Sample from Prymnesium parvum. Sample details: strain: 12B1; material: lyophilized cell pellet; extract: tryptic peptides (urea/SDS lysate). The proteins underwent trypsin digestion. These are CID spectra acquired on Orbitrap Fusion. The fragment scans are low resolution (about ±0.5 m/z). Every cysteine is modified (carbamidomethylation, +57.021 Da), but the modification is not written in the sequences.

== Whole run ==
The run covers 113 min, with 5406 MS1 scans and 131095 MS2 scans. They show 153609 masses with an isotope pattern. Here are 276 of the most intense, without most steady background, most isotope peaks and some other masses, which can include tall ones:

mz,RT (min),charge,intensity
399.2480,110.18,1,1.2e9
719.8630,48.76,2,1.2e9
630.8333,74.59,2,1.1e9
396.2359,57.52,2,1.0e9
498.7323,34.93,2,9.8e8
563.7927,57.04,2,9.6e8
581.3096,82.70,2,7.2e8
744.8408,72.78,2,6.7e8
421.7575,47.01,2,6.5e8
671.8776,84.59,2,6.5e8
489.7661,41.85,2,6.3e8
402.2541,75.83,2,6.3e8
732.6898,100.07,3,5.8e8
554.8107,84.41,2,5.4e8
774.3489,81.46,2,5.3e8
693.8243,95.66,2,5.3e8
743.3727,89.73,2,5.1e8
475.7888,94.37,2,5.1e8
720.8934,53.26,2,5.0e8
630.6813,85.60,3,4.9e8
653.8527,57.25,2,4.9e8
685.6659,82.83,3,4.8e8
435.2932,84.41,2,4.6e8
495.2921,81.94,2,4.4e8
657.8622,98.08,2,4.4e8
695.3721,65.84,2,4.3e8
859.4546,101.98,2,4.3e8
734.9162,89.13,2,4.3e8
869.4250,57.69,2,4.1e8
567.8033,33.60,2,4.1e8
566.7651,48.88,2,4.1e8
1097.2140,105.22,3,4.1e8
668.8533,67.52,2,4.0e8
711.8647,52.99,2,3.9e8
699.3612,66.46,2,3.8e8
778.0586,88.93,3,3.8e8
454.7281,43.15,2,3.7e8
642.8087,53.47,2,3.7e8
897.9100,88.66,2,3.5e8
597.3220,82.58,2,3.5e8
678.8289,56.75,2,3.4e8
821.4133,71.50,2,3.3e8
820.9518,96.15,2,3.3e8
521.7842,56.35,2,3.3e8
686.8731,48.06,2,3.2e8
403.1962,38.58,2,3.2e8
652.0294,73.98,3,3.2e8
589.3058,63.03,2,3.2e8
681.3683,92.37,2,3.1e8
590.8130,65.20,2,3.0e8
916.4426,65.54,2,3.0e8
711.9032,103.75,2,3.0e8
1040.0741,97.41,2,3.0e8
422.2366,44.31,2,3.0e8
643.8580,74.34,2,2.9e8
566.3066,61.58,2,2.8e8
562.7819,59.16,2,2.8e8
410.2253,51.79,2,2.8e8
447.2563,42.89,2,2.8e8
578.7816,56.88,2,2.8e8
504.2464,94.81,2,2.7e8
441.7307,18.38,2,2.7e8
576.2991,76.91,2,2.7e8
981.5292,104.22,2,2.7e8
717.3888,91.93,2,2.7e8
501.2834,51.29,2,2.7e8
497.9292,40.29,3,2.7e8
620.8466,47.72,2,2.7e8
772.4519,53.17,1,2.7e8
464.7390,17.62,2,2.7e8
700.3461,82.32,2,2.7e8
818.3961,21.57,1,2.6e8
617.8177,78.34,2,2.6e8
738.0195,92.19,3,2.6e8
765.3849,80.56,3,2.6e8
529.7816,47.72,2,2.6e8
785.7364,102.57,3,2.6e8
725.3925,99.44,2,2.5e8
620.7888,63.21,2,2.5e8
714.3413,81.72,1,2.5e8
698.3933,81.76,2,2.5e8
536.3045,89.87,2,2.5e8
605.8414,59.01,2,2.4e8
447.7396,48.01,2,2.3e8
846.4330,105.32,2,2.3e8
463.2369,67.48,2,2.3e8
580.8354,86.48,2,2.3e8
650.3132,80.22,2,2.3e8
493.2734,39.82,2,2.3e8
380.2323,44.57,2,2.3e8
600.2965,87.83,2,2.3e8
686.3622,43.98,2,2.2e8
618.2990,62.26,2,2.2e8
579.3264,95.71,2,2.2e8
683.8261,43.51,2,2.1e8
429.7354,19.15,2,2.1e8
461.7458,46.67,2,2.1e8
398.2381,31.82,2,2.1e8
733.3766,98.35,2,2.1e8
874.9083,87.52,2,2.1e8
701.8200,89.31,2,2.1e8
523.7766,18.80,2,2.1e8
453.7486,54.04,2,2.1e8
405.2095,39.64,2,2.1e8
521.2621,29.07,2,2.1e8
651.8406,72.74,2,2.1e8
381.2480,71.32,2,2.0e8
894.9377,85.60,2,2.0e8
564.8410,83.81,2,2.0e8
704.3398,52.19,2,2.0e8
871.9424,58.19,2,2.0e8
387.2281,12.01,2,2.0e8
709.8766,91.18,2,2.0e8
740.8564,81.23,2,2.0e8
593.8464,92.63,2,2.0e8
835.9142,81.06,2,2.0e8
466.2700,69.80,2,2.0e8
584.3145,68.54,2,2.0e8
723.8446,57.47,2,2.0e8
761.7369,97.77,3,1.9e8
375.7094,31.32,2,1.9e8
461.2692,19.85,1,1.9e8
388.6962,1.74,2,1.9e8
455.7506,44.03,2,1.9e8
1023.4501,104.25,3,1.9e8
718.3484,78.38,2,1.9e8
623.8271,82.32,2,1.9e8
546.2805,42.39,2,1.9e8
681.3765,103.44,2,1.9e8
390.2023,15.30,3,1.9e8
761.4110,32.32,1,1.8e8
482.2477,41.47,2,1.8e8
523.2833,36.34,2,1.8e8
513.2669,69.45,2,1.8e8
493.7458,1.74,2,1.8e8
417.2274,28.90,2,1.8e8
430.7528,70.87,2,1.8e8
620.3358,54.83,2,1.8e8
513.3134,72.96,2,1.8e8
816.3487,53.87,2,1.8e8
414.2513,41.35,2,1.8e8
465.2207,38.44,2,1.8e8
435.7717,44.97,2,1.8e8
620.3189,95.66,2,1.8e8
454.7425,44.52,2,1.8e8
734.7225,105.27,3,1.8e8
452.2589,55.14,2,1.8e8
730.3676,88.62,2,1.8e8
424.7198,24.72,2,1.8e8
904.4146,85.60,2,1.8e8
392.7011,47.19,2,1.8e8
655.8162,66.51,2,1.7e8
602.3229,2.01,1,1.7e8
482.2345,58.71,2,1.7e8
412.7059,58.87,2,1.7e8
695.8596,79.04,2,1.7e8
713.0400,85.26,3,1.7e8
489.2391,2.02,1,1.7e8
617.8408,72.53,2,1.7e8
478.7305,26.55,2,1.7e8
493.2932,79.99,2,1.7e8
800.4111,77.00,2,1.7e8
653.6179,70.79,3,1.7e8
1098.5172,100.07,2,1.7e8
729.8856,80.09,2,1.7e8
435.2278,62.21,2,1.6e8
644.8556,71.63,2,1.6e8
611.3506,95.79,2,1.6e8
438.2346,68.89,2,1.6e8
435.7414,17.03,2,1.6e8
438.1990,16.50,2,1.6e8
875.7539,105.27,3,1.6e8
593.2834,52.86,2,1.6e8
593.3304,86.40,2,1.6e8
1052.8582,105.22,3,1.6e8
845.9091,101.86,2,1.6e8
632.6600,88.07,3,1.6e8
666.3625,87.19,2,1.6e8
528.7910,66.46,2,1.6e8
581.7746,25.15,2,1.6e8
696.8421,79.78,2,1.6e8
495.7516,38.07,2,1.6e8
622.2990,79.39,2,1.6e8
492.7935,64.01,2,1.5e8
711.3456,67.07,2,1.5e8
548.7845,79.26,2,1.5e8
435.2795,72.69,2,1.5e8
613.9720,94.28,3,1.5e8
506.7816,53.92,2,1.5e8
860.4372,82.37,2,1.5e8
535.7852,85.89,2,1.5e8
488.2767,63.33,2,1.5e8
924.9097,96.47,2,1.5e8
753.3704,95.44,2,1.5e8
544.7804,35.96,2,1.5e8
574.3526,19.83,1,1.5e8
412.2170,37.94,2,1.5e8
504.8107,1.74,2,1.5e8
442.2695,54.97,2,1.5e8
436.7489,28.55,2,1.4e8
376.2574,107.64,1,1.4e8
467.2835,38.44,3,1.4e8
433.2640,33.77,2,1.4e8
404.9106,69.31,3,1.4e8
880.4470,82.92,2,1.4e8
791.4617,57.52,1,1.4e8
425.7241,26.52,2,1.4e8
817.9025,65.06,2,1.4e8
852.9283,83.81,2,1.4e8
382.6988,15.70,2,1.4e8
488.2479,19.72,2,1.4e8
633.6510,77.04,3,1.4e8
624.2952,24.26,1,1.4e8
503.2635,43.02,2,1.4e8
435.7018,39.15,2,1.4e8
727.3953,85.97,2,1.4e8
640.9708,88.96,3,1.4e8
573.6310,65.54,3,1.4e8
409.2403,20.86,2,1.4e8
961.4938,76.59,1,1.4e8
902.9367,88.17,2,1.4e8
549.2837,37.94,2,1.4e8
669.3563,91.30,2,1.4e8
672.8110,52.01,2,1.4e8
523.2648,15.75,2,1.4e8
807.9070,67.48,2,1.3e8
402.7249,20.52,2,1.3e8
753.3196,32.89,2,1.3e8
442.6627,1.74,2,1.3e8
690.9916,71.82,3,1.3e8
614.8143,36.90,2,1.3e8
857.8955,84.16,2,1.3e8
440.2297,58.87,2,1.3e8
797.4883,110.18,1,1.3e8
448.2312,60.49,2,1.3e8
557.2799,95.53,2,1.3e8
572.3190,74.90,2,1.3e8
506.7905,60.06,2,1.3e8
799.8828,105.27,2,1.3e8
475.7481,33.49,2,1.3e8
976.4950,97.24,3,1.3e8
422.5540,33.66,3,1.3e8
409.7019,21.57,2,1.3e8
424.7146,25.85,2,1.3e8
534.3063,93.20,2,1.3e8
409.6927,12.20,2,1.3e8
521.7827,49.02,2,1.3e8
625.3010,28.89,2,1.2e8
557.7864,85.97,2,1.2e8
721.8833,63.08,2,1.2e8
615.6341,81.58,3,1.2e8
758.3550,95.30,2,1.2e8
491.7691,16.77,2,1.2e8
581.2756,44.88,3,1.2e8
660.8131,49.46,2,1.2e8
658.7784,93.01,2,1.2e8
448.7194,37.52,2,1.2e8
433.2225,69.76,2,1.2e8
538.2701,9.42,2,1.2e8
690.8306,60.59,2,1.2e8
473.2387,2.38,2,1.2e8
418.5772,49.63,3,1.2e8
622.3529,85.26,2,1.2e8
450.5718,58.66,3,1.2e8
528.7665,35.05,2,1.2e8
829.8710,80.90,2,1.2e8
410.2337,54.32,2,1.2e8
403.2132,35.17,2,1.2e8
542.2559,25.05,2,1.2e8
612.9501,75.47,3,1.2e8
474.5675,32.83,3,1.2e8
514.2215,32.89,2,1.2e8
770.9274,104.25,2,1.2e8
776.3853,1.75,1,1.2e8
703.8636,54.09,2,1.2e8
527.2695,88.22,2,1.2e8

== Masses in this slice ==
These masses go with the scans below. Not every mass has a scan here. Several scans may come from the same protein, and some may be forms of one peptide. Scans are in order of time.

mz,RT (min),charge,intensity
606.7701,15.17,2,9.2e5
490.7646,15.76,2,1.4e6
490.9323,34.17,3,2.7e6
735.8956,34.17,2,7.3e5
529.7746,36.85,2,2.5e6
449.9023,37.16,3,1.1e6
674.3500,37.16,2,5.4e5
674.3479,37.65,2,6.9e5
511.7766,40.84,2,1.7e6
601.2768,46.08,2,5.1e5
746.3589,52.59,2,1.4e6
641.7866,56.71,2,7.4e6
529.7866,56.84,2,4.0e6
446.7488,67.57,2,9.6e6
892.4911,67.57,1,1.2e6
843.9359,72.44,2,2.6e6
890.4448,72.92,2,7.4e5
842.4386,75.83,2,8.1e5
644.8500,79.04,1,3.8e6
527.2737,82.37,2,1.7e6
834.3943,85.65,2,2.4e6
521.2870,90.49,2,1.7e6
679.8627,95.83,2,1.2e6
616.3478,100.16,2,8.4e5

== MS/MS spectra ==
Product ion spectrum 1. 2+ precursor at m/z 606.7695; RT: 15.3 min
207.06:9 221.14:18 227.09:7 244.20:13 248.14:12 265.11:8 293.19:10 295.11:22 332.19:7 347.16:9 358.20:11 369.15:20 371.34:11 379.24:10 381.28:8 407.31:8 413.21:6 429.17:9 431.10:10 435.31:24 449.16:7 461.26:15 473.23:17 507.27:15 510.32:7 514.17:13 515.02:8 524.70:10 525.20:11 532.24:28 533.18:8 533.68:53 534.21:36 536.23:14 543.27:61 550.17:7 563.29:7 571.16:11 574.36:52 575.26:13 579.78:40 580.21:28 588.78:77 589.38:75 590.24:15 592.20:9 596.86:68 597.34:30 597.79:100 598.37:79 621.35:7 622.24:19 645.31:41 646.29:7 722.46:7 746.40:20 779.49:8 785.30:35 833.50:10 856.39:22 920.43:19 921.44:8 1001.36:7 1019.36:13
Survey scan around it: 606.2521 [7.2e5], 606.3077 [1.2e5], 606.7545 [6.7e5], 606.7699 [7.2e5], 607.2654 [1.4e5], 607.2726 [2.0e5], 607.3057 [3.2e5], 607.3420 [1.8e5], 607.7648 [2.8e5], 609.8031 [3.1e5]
Hits:
1. EYSSTATDNPK (confident, 99%)
Source protein: Uncharacterized protein (AB1Y20_001598, A0AB34K876)
Peaks accounted for: y2-NH3 at 227.09; y2 at 244.20; a2 at 265.11; b2 at 293.19; y3 at 358.20; b4-H2O at 449.16; y4 at 473.23; b5-H2O at 550.17; y5 at 574.36; y5 iso1 at 575.26; p-H2O++ at 597.79; b6-H2O at 621.35; y6 at 645.31; y6 iso1 at 646.29; y7 at 746.40; y8 at 833.50; y9 at 920.43; y9 iso1 at 921.44

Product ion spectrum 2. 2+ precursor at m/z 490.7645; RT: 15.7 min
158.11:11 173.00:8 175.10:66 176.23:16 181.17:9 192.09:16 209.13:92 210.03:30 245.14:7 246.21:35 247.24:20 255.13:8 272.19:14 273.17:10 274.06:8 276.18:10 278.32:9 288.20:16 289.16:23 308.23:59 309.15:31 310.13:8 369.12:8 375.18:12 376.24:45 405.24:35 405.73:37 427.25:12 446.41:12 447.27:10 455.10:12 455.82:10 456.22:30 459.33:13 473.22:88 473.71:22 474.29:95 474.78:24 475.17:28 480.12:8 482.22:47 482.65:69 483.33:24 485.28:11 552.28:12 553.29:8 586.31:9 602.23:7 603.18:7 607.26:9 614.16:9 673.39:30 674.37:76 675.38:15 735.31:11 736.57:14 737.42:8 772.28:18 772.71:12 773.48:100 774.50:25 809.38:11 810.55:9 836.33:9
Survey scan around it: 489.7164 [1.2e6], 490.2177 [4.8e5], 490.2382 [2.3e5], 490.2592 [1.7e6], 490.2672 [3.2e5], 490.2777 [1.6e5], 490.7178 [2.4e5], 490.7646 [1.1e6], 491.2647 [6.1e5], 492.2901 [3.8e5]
Hits:
1. AHVANLEAR (confident, 99%)
Source protein: Uncharacterized protein (AB1Y20_001598, A0AB34K876)
Peaks accounted for: y1-NH3 at 158.11; y1 at 175.10; a2 at 181.17; b2 at 209.13; y4++ at 245.14; y2 at 246.21; b3 at 308.23; y3 at 375.18; y5 at 602.23; y6 at 673.39; b7 at 735.31

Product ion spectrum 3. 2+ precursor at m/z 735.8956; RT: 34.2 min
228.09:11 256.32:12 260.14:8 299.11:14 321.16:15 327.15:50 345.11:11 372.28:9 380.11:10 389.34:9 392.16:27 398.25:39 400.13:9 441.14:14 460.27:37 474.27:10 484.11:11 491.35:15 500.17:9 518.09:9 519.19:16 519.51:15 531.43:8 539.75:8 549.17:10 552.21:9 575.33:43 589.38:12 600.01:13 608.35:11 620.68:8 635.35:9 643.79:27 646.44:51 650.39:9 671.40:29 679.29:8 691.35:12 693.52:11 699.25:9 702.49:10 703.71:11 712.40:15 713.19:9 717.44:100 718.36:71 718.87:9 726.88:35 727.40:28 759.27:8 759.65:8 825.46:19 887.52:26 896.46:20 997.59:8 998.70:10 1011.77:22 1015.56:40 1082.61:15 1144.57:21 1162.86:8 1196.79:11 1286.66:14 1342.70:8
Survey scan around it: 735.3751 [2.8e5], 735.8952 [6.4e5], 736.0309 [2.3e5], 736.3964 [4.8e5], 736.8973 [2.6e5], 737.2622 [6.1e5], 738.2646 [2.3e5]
Hits:
1. LAAAEQQLADANKK (confident, 99%)
Source protein: Uncharacterized protein (AB1Y20_001598, A0AB34K876)
Peaks accounted for: a3 at 228.09; b3 at 256.32; b4 at 327.15; y3-NH3 at 372.28; y3 at 389.34; y4 at 460.27; y5 at 575.33; y11++ at 608.35; y12++ at 643.79; y6 at 646.44; y13++ at 679.29; b7 at 712.40; p-H2O++ at 726.88; b8 at 825.46; y8 at 887.52; b9 at 896.46; y9-H2O at 997.59; y9 at 1015.56; b11 at 1082.61; y10 at 1144.57; y12 at 1286.66

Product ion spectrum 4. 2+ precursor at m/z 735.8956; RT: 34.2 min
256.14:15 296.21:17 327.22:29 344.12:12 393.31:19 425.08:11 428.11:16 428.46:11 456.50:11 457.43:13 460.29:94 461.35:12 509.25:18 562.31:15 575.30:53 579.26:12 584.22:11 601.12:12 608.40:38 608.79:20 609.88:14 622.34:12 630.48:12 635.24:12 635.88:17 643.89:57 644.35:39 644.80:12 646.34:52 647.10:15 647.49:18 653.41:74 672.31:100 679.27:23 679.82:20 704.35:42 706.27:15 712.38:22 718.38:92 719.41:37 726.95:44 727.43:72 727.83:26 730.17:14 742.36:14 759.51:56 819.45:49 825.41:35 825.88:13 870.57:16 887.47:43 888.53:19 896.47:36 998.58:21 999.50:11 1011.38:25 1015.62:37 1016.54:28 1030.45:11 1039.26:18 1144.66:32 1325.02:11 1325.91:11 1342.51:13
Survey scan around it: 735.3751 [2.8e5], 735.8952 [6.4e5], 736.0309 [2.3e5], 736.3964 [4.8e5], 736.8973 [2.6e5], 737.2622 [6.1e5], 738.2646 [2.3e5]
Same precursor as scan 3 and at about the same time. Shared peaks include that scan's y5, y6, y8, y9, y10, y11++, y12++ and y13++.
Hits:
1. LAAAEQQLADANKK (confident, 99%)
Source protein: Uncharacterized protein (AB1Y20_001598, A0AB34K876)
Peaks accounted for: b3 at 256.14; b4 at 327.22; y4 at 460.29; y4 iso1 at 461.35; y5 at 575.30; b6 at 584.22; y11++ at 608.40; y12++ at 643.89; y6 at 646.34; y13++ at 679.27; b7 at 712.38; p-H2O++ at 726.95; y7-NH3 at 742.36; y7 at 759.51; b8 at 825.41; y8 at 887.47; y8 iso1 at 888.53; b9 at 896.47; b10 at 1011.38; y9 at 1015.62; y9 iso1 at 1016.54; y10 at 1144.66

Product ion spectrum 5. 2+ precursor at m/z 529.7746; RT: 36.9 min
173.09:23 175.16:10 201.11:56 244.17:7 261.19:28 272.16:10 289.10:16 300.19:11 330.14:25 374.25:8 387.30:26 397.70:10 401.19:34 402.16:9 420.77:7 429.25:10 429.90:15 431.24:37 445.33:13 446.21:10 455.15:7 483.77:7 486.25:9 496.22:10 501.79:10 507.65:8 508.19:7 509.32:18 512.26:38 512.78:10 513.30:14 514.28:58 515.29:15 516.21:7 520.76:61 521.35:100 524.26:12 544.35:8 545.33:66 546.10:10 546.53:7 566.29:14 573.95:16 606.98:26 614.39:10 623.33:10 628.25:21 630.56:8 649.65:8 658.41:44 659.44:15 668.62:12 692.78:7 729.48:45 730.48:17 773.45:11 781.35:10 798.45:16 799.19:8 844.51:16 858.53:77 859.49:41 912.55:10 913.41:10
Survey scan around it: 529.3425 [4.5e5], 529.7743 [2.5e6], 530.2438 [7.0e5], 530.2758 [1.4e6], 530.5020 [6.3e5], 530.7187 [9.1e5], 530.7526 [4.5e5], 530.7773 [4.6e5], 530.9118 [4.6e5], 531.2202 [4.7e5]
Hits:
1. AEEALNGLNK (confident, 99%)
Source protein: Uncharacterized protein (AB1Y20_001598, A0AB34K876)
Peaks accounted for: a2 at 173.09; b2 at 201.11; y2-NH3 at 244.17; y2 at 261.19; b3 at 330.14; y3 at 374.25; b4 at 401.19; b4 iso1 at 402.16; y8-H2O++ at 420.77; y8++ at 429.90; y4 at 431.24; b5-H2O at 496.22; b5 at 514.28; b5 iso1 at 515.29; p-H2O++ at 520.76; y5 at 545.33; b6 at 628.25; y6 at 658.41; y6 iso1 at 659.44; y7 at 729.48; y7 iso1 at 730.48; b8-NH3 at 781.35; b8 at 798.45; y8 at 858.53; y8 iso1 at 859.49; b9 at 912.55

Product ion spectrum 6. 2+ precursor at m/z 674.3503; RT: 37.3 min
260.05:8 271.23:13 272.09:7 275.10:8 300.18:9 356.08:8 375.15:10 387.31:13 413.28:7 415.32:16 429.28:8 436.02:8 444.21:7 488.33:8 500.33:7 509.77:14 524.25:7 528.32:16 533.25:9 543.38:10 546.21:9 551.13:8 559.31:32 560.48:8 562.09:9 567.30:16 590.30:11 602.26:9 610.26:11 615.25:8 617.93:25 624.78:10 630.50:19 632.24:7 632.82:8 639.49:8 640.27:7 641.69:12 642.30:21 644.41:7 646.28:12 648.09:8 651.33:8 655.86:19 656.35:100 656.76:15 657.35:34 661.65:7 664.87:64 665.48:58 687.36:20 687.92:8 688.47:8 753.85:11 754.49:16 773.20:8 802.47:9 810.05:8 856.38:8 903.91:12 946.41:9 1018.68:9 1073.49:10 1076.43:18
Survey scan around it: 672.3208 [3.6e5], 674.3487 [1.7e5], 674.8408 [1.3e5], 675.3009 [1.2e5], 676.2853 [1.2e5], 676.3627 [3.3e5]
Hits:
1. LSESEDGELIKK (confident, 99%)
Source protein: Uncharacterized protein (AB1Y20_001598, A0AB34K876)
Peaks accounted for: y2 at 275.10; y9++ at 509.77; b5-H2O at 528.32; b5 at 546.21; y11++ at 617.93; y5 at 630.50; p-H2O++ at 664.87; y6 at 687.36; y7 at 802.47; y9 at 1018.68; b10 at 1073.49

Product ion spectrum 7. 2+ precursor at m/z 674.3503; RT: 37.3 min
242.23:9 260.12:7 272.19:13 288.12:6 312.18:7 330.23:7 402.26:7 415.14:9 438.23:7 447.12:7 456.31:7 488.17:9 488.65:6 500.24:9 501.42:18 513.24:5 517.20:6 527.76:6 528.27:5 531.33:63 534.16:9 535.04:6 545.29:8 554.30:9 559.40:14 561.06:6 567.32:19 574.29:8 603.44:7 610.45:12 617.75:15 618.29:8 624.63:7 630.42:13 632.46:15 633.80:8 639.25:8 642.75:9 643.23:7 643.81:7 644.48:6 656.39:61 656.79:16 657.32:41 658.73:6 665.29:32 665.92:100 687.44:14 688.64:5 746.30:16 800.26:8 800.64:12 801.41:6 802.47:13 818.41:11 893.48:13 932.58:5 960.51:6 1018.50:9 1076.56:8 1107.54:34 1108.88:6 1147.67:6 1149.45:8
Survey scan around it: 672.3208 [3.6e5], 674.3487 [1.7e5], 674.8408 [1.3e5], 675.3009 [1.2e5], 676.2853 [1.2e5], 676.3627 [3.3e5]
Same precursor as scan 6 and at about the same time. The peaks in common include scan 6's y5, y6, y7, y9 and y11++.
Hits:
1. LSESEDGELIKK (confident, 99%)
Source protein: Uncharacterized protein (AB1Y20_001598, A0AB34K876)
Peaks accounted for: b3-H2O at 312.18; b3 at 330.23; y4 at 501.42; b5-H2O at 528.27; y10++ at 574.29; y11++ at 617.75; y5 at 630.42; b6-H2O at 643.23; p-H2O++ at 665.29; y6 at 687.44; y7 at 802.47; b9 at 960.51; y9 at 1018.50; y10 at 1147.67

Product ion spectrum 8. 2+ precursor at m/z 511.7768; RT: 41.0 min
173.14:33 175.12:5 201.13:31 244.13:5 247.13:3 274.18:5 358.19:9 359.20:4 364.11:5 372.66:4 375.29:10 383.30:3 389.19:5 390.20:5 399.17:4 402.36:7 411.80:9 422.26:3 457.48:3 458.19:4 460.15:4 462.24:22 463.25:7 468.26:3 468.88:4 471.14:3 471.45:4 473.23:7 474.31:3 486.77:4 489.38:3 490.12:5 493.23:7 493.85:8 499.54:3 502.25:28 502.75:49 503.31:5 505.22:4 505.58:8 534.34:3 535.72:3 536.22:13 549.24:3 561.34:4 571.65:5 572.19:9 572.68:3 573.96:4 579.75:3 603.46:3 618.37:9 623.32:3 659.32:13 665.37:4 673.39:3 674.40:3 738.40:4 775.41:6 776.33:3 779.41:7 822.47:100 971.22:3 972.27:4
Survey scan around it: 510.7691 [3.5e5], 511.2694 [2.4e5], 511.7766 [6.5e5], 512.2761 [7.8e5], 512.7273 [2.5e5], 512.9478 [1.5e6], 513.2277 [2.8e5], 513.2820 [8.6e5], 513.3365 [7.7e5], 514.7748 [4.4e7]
Hits:
1. TVYSTLNPK (confident, 99%)
Source protein: Uncharacterized protein (AB1Y20_001598, A0AB34K876)
Peaks accounted for: a2 at 173.14; b2 at 201.13; y2 at 244.13; y3 at 358.19; b3 at 364.11; y7++ at 411.80; p-H2O++ at 502.75; b5-H2O at 534.34; y5 at 572.19; y6 at 659.32; b6 at 665.37; b7 at 779.41; y7 at 822.47

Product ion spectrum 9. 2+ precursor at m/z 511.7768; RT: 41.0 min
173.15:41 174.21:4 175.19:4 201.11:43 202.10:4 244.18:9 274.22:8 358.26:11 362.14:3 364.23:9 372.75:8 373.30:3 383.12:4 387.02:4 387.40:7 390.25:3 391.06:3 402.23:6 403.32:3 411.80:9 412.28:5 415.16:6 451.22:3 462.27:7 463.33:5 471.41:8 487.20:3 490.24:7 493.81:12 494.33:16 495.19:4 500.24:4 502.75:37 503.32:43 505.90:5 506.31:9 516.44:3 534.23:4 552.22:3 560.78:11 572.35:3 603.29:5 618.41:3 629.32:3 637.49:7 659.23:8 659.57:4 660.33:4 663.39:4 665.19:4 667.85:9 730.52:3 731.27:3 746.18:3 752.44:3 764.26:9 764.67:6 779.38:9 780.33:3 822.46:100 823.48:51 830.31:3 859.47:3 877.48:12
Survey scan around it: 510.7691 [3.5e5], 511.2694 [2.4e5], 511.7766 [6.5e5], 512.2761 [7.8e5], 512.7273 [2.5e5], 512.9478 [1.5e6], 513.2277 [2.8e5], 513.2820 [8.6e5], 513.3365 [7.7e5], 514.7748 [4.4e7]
The same precursor as scan 8 and at about the same time. Recurring here: that scan's b2, b3, b7, y2, y3, y5, y7 and y7++.
Hits:
1. TVYSTLNPK (confident, 99%)
Source protein: Uncharacterized protein (AB1Y20_001598, A0AB34K876)
Peaks accounted for: a2 at 173.15; b2 at 201.11; y2 at 244.18; y3 at 358.26; b3 at 364.23; y7++ at 411.80; b4 at 451.22; y4 at 471.41; p-H2O++ at 502.75; b5-H2O at 534.23; b5 at 552.22; y5 at 572.35; b7 at 779.38; b7 iso1 at 780.33; y7 at 822.46; y7 iso1 at 823.48; b8-NH3 at 859.47

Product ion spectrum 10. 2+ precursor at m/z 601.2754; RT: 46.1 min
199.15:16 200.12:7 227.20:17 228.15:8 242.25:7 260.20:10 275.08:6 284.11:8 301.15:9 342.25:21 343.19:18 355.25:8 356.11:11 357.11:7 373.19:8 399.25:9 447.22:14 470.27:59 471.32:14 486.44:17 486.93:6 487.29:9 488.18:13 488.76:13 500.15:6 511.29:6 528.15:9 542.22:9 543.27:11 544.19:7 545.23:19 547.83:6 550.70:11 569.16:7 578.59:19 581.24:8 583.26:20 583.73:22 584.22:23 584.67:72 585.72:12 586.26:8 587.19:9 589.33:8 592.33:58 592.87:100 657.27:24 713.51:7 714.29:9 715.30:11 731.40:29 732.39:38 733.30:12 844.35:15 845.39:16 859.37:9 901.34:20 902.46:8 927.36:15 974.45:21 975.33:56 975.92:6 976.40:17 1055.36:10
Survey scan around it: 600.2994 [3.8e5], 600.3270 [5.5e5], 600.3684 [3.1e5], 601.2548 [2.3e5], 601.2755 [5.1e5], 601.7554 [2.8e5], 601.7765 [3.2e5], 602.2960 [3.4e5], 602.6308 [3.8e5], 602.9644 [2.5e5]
Hits:
1. WNDEPIGDQK (leaning, 70%)
2. something unlisted (doubtful, 30%)
Source protein: Uncharacterized protein (AB1Y20_001598, A0AB34K876), if the peptide is right
Peaks accounted for: y2 at 275.08; b2-NH3 at 284.11; b2 at 301.15; y3-NH3 at 373.19; b3-NH3 at 399.25; y4 at 447.22; b4-NH3 at 528.15; y5-NH3 at 543.27; b4 at 545.23; p-H2O++ at 592.33; y6 at 657.27; y8 at 901.34; y8 iso1 at 902.46; b8 at 927.36; b9 at 1055.36

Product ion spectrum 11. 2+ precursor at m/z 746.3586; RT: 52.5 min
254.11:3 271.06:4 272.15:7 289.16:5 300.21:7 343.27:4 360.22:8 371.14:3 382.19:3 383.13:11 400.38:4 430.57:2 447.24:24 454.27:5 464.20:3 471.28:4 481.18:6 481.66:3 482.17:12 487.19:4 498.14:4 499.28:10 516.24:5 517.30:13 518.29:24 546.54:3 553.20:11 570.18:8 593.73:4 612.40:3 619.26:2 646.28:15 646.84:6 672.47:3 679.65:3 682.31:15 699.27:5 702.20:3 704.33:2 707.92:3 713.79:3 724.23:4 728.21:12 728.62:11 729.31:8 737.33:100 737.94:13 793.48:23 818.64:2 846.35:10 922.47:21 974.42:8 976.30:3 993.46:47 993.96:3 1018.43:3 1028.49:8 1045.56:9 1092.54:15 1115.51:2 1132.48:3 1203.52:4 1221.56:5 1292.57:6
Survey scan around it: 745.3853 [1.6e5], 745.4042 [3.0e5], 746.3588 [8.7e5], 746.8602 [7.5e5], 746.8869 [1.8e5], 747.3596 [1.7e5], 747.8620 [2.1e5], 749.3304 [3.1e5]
Hits:
1. QAAEVAEFQASANR (confident, 99%)
Source protein: Uncharacterized protein (AB1Y20_001598, A0AB34K876)
Peaks accounted for: b3-NH3 at 254.11; y2-NH3 at 272.15; y2 at 289.16; y3-NH3 at 343.27; y3 at 360.22; b4-H2O at 382.19; b4-NH3 at 383.13; y4 at 447.24; a5 at 471.28; b5-H2O at 481.18; b5-NH3 at 482.17; b5 at 499.28; y5 at 518.29; b6-NH3 at 553.20; b6 at 570.18; y6 at 646.28; y12++ at 646.84; b7-NH3 or y13++ at 682.31; b7 at 699.27; p-H2O++ at 737.33; y7 at 793.48; b8 at 846.35; y8 at 922.47; b9 at 974.42; y9 at 993.46; b10-NH3 at 1028.49; b10 at 1045.56; y10 at 1092.54; b11-NH3 at 1115.51; b11 at 1132.48; y11 at 1221.56; y12 at 1292.57

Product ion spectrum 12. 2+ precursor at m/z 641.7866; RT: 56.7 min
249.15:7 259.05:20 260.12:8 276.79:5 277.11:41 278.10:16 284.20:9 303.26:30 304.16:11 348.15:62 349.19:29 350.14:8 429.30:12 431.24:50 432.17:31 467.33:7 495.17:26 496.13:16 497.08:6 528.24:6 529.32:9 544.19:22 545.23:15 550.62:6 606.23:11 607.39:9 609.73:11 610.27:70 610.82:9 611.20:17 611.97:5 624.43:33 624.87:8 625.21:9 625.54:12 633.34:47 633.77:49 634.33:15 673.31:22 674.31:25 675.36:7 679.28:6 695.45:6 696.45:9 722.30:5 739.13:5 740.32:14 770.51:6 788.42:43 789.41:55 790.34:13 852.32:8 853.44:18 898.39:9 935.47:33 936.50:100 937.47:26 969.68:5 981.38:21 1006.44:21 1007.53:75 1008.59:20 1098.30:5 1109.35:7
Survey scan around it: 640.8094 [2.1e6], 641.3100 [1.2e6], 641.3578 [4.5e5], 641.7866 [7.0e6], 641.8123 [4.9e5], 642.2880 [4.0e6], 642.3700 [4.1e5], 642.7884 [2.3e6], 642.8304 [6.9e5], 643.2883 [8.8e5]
Hits:
1. M[Oxidation]EAFDELQQR (confident, 99%)
Source protein: Uncharacterized protein (AB1Y20_021636, A0AB34JJA2)
Peaks accounted for: a2 at 249.15; b2-H2O at 259.05; b2 at 277.11; y2 at 303.26; b3 at 348.15; y3 at 431.24; a4 at 467.33; b4 at 495.17; y4 at 544.19; b5 at 610.27; p-NH3++ at 633.77; y5 at 673.31; b6 at 739.13; y6-H2O at 770.51; y6 at 788.42; b7 at 852.32; y7 at 935.47; y8 at 1006.44

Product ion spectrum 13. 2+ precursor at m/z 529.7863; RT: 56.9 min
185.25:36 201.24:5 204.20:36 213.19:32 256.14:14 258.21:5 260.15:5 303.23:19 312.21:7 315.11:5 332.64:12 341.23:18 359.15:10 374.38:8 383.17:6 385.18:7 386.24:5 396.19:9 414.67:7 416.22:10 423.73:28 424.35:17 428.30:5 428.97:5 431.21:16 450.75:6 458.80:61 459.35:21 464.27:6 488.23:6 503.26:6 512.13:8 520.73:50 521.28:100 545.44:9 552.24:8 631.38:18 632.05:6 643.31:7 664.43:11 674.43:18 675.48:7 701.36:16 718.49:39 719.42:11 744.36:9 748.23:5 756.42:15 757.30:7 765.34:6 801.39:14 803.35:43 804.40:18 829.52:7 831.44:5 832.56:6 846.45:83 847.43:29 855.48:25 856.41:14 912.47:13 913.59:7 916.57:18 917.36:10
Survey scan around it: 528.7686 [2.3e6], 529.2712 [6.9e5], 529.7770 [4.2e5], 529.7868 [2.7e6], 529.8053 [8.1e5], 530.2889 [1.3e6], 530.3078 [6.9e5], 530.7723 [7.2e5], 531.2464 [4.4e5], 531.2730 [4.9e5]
Hits:
1. AAIEEEIVGK (confident, 99%)
Source protein: Uncharacterized protein (AB1Y20_001598, A0AB34K876)
Peaks accounted for: y2 at 204.20; b3 at 256.14; y3 at 303.23; b4 at 385.18; y4 at 416.22; y8++ at 458.80; p-H2O++ at 521.28; y5 at 545.44; b6 at 643.31; y6 at 674.43; y6 iso1 at 675.48; b7 at 756.42; b7 iso1 at 757.30; y7 at 803.35; y7 iso1 at 804.40; b8 at 855.48; b8 iso1 at 856.41; b9 at 912.47; b9 iso1 at 913.59; y8 at 916.57

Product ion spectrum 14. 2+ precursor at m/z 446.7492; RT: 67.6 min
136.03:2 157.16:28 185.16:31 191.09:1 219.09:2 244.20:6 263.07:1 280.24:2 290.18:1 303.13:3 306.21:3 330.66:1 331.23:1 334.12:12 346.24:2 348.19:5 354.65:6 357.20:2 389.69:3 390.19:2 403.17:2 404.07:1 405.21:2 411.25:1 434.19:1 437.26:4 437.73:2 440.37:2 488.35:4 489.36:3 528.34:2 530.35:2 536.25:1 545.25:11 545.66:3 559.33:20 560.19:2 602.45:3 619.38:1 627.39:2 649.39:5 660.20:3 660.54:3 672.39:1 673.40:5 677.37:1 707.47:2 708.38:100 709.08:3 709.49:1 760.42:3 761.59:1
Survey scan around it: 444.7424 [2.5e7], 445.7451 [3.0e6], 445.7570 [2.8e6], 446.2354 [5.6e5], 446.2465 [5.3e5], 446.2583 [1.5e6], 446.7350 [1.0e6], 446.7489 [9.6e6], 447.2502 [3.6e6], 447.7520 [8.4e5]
Hits:
1. AIYGMLPK (confident, 99%)
Source protein: Uncharacterized protein (AB1Y20_021636, A0AB34JJA2)
Peaks accounted for: a2 at 157.16; b2 at 185.16; y2 at 244.20; b3 at 348.19; y6++ at 354.65; y3 at 357.20; p-H2O++ at 437.73; y4 at 488.35; y5 at 545.25; b6 at 649.39; y6 at 708.38

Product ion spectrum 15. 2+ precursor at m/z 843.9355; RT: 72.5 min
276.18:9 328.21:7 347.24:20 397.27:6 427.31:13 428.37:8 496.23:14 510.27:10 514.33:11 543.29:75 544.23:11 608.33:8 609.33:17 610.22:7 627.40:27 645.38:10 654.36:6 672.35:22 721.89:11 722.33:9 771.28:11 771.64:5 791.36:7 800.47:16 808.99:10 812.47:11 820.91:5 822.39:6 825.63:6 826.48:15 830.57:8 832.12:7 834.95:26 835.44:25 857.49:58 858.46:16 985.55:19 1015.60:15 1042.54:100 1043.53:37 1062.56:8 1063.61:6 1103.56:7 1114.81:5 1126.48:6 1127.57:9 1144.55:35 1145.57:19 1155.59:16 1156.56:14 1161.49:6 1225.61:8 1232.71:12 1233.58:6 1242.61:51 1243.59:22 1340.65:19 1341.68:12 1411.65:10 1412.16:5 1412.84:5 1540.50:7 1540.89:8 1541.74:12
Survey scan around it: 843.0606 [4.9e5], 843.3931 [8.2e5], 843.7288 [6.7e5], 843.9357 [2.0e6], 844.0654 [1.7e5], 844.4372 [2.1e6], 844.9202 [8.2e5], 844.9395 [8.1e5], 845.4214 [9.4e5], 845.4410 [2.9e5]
Hits:
1. LMTVSLGQGQEPVAEK (confident, 99%)
Source protein: Uncharacterized protein (AB1Y20_001598, A0AB34K876)
Peaks accounted for: y2 at 276.18; b3-H2O at 328.21; y3 at 347.24; b4-H2O at 427.31; b5-H2O at 514.33; y5 at 543.29; y5 iso1 at 544.23; b6-H2O at 627.40; b6 at 645.38; y6-H2O at 654.36; y6 at 672.35; y14++ at 721.89; y7 at 800.47; b8-H2O at 812.47; b8 at 830.57; p-H2O++ at 834.95; y8 at 857.49; y8 iso1 at 858.46; y9 at 985.55; b10 at 1015.60; y10 at 1042.54; y10 iso1 at 1043.53; b11-H2O at 1126.48; b11-NH3 at 1127.57; b11 at 1144.55; b11 iso1 at 1145.57; y11 at 1155.59; y11 iso1 at 1156.56; y12-NH3 at 1225.61; y12 at 1242.61; y12 iso1 at 1243.59; b13 at 1340.65; y13 at 1341.68; b14 at 1411.65; b15 at 1540.89

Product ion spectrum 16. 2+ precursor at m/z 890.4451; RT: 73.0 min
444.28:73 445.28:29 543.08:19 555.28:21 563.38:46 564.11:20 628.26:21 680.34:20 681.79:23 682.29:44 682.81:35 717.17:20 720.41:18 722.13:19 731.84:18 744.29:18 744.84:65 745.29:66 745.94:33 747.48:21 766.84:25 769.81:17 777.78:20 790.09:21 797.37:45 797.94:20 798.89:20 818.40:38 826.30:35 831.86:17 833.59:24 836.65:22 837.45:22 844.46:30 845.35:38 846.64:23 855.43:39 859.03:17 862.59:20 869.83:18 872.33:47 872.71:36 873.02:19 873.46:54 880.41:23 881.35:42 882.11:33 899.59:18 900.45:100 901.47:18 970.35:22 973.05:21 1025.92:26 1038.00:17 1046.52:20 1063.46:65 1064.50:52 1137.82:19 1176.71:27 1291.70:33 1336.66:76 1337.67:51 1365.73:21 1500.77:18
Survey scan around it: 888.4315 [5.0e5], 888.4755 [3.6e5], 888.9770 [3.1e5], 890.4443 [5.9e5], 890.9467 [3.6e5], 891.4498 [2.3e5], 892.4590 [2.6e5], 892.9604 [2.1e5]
Hits:
1. SVTSNDLYGYVHPVTK (confident, 99%)
Source protein: Uncharacterized protein (AB1Y20_001598, A0AB34K876)
Peaks accounted for: y4 at 444.28; y4 iso1 at 445.28; y6 at 680.34; b14++ at 766.84; y14++ at 797.37; b8 at 880.41; p-H2O++ at 881.35; y8 at 900.45; y8 iso1 at 901.47; y9-NH3 at 1046.52; y9 at 1063.46; y9 iso1 at 1064.50; y10 at 1176.71; y11 at 1291.70; b12 at 1336.66; b12 iso1 at 1337.67

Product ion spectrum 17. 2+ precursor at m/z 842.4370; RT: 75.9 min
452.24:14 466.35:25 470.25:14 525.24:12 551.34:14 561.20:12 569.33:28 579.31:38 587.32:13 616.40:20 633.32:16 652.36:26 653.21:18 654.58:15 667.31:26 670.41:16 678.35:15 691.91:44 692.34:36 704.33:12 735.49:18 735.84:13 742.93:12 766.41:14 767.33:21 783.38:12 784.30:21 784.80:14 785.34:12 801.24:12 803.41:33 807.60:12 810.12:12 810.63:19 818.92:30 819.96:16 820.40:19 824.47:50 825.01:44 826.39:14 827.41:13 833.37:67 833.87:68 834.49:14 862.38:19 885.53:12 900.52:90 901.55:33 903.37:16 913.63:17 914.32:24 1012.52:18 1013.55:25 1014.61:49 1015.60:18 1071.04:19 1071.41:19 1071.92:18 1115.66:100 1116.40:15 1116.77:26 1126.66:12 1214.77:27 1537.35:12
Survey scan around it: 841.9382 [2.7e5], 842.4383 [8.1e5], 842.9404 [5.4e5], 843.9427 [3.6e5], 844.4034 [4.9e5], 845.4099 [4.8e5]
Hits:
1. VDSPAVTNPELTEAIK (confident, 99%)
Source protein: Uncharacterized protein (AB1Y20_001598, A0AB34K876)
Peaks accounted for: b5-H2O at 452.24; b5 at 470.25; b6-H2O at 551.34; b6 at 569.33; b7-H2O at 652.36; b7 at 670.41; y13++ at 691.91; y14++ at 735.49; b8-H2O at 766.41; b8-NH3 at 767.33; y7 at 803.41; p-H2O++ at 833.87; y8 at 900.52; y8 iso1 at 901.55; y9 at 1014.61; y9 iso1 at 1015.60; y10 at 1115.66; y11 at 1214.77

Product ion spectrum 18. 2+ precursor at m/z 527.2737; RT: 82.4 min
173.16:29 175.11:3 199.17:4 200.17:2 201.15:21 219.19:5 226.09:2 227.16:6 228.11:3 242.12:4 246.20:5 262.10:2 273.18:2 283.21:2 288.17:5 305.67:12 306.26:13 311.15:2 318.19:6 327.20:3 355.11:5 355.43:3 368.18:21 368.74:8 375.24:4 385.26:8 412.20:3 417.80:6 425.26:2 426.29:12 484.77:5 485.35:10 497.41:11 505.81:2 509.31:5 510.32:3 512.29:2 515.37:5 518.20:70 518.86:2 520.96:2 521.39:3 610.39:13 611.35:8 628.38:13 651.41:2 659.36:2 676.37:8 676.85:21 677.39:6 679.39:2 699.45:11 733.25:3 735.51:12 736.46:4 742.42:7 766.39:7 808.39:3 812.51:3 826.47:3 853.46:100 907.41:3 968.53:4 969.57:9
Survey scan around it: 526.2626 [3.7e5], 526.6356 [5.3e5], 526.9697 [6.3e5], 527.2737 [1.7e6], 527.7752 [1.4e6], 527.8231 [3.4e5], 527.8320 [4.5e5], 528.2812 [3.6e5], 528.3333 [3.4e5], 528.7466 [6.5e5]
Hits:
1. SLSDYLEVK (confident, 99%)
Source protein: Uncharacterized protein (AB1Y20_001598, A0AB34K876)
Peaks accounted for: a2 at 173.16; b2 at 201.15; y2 at 246.20; b3 at 288.17; b4-H2O at 385.26; p-H2O++ at 518.20; b6 at 679.39; y6 at 766.39; b7 at 808.39; y7 at 853.46; b8 at 907.41

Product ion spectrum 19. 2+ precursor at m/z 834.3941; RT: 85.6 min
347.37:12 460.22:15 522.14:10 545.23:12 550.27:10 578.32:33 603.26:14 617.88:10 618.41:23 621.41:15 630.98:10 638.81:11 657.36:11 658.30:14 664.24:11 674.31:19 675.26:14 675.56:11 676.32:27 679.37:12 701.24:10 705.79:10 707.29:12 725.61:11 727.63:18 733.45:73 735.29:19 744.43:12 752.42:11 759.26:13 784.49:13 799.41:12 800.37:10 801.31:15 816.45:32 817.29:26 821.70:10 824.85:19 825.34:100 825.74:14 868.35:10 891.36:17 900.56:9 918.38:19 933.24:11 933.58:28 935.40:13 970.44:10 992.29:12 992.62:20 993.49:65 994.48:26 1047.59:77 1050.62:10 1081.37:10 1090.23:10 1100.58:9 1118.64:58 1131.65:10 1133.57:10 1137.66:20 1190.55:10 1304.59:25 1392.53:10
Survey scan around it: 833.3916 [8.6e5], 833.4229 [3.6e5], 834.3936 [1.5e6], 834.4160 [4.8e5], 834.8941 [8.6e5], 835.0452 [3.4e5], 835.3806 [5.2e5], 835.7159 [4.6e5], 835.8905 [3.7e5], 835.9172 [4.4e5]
Hits:
1. FSEWANTVDGTLAEK (confident, 99%)
Source protein: Uncharacterized protein (AB1Y20_001598, A0AB34K876)
Peaks accounted for: y3 at 347.37; y4 at 460.22; b4 at 550.27; b5-H2O at 603.26; y6 at 618.41; b5 at 621.41; a6 at 707.29; y7 at 733.45; b6 at 735.29; p-H2O++ at 825.34; b8-NH3 at 918.38; y9 at 933.58; b8 at 935.40; y10 at 1047.59; b9 at 1050.62; y11-H2O at 1100.58; y11 at 1118.64; b11-H2O at 1190.55; y12 or b12-NH3 at 1304.59

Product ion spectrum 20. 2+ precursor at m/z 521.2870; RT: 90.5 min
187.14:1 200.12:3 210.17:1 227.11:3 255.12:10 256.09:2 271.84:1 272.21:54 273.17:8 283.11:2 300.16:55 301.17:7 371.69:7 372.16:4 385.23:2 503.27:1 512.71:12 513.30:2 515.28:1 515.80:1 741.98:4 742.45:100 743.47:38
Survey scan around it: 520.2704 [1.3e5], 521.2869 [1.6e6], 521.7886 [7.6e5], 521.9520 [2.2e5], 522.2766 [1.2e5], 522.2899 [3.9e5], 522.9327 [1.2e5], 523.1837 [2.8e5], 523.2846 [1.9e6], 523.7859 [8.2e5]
Hits:
1. WIPDLIER (fairly confident, 90%)
Source protein: Uncharacterized protein (AB1Y20_001598, A0AB34K876)
Peaks accounted for: a2 at 272.21; b2-NH3 at 283.11; b2 at 300.16; y6++ at 371.69; y6 at 742.45; y6 iso1 at 743.47

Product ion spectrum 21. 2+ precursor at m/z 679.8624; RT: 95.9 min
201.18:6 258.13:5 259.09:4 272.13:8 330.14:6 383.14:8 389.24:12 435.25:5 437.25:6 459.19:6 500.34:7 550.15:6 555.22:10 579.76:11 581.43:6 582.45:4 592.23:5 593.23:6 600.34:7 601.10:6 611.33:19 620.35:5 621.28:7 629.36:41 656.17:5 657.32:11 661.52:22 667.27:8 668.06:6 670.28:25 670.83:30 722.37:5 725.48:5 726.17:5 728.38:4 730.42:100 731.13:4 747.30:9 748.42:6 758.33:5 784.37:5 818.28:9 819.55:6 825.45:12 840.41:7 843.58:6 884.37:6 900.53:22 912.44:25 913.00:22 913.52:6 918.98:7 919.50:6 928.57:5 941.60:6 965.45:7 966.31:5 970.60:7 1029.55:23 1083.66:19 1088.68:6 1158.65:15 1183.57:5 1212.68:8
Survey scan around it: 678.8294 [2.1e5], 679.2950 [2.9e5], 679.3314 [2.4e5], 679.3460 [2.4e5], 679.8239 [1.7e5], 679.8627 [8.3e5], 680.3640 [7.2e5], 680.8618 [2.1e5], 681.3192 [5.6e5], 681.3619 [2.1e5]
Hits:
1. SLEEGLPMLIEK (confident, 99%)
Source protein: Uncharacterized protein (AB1Y20_001598, A0AB34K876)
Peaks accounted for: b2 at 201.18; y2-H2O at 258.13; b3 at 330.14; y3 at 389.24; b4 at 459.19; y10++ at 579.76; b6-H2O at 611.33; b6 at 629.36; p-H2O++ at 670.83; y6 at 730.42; y7-H2O at 825.45; y7 at 843.58; y8 at 900.53; b9 at 970.60; y9 at 1029.55; b10 at 1083.66; y10 at 1158.65; b11 at 1212.68

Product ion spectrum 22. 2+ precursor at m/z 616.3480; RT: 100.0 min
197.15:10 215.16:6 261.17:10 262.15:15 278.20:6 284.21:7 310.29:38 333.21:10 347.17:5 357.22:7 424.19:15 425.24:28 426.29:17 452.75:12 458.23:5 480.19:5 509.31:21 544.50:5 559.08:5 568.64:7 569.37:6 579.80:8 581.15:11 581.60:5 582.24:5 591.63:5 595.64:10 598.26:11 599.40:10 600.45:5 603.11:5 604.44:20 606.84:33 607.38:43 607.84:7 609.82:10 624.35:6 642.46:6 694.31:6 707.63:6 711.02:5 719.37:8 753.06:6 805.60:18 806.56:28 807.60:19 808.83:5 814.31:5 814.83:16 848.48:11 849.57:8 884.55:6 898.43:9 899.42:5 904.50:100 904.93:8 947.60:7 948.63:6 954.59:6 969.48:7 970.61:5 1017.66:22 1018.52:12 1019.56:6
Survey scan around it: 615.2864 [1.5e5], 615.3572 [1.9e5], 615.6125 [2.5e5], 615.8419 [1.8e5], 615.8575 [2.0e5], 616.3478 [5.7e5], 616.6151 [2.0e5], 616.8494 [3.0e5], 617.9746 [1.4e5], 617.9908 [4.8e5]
Hits:
1. LTLPLLTSDMK (confident, 99%)
Source protein: Uncharacterized protein (AB1Y20_001598, A0AB34K876)
Peaks accounted for: b2-H2O at 197.15; b2 at 215.16; y2-NH3 at 261.17; y2 at 278.20; b3-H2O at 310.29; b4 at 425.24; y8++ at 452.75; y4 at 480.19; y9++ at 509.31; y5 at 581.15; p-H2O++ at 607.38; y6 at 694.31; y8 at 904.50; b9 at 954.59; y9 at 1017.66; y9 iso1 at 1018.52

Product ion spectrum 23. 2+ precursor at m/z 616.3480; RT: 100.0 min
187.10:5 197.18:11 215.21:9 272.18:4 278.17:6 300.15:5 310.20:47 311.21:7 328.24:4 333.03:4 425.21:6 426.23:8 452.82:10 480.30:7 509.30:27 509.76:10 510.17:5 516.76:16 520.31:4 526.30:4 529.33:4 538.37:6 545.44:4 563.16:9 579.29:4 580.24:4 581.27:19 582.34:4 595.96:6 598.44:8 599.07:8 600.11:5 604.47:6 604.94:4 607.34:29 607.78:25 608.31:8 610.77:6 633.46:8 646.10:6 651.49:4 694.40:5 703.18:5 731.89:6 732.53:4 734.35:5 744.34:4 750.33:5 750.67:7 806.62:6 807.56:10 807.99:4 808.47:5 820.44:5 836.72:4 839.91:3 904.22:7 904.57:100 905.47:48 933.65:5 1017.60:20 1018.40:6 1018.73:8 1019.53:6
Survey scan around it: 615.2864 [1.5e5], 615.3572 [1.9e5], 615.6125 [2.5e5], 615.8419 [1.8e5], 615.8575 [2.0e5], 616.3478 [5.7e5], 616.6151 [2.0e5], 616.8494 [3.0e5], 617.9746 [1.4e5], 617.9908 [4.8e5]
Same precursor as scan 22 and at about the same time. Shared peaks include that scan's y2, y4, y5, y6, y8, y8++, y9 and y9++.
Hits:
1. LTLPLLTSDMK (confident, 99%)
Source protein: Uncharacterized protein (AB1Y20_001598, A0AB34K876)
Peaks accounted for: b2-H2O at 197.18; b2 at 215.21; y2 at 278.17; b3-H2O at 310.20; b3 at 328.24; y8++ at 452.82; y4 at 480.30; y9++ at 509.30; b5 at 538.37; y5 at 581.27; y5 iso1 at 582.34; p-H2O++ at 607.34; b6-H2O at 633.46; b6 at 651.49; y6 at 694.40; y7 at 807.56; y8 at 904.57; y8 iso1 at 905.47; y9 at 1017.60; y9 iso1 at 1018.40

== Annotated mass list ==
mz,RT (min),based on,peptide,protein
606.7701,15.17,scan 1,EYSSTATDNPK,Uncharacterized protein (A0AB34K876)
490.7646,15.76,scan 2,AHVANLEAR,Uncharacterized protein (A0AB34K876)
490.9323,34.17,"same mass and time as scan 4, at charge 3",LAAAEQQLADANKK,Uncharacterized protein (A0AB34K876)
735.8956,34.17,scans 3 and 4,LAAAEQQLADANKK,Uncharacterized protein (A0AB34K876)
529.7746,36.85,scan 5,AEEALNGLNK,Uncharacterized protein (A0AB34K876)
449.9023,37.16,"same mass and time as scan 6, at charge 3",LSESEDGELIKK,Uncharacterized protein (A0AB34K876)
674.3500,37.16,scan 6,LSESEDGELIKK,Uncharacterized protein (A0AB34K876)
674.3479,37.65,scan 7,LSESEDGELIKK,Uncharacterized protein (A0AB34K876)
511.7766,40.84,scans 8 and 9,TVYSTLNPK,Uncharacterized protein (A0AB34K876)
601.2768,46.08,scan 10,WNDEPIGDQK (uncertain),"Uncharacterized protein (A0AB34K876), if the peptide is right"
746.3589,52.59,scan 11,QAAEVAEFQASANR,Uncharacterized protein (A0AB34K876)
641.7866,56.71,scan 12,M[Oxidation]EAFDELQQR,Uncharacterized protein (A0AB34JJA2)
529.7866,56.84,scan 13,AAIEEEIVGK,Uncharacterized protein (A0AB34K876)
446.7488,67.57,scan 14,AIYGMLPK,Uncharacterized protein (A0AB34JJA2)
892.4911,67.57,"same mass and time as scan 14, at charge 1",AIYGMLPK,Uncharacterized protein (A0AB34JJA2)
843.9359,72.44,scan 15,LMTVSLGQGQEPVAEK,Uncharacterized protein (A0AB34K876)
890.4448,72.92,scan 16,SVTSNDLYGYVHPVTK,Uncharacterized protein (A0AB34K876)
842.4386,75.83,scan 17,VDSPAVTNPELTEAIK,Uncharacterized protein (A0AB34K876)
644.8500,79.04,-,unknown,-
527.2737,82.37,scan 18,SLSDYLEVK,Uncharacterized protein (A0AB34K876)
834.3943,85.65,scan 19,FSEWANTVDGTLAEK,Uncharacterized protein (A0AB34K876)
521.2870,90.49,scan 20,WIPDLIER,Uncharacterized protein (A0AB34K876)
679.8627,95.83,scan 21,SLEEGLPMLIEK,Uncharacterized protein (A0AB34K876)
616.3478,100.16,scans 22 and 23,LTLPLLTSDMK,Uncharacterized protein (A0AB34K876)

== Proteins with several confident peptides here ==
- Scans 1, 2, 3, 4, 5, 6, 7, 8, 9, 11, 13, 15, 16, 17, 18, 19, 20, 21, 22 and 23: 16 peptides of Uncharacterized protein (AB1Y20_001598, A0AB34K876). These scans cover residues 29-40, 630-655, 1570-1578, 2087-2102, 2166-2190, 2203-2213, 3126-3149, 3161-3170, 3297-3310, 3316-3324, 3414-3421, 3508-3519 and 3950-3965 of its 4575 residues. Scan 10 may belong here too.
- Scans 12 and 14: 2 peptides of Uncharacterized protein (AB1Y20_021636, A0AB34JJA2). These scans cover residues 132-141 and 150-157 of its 212 residues.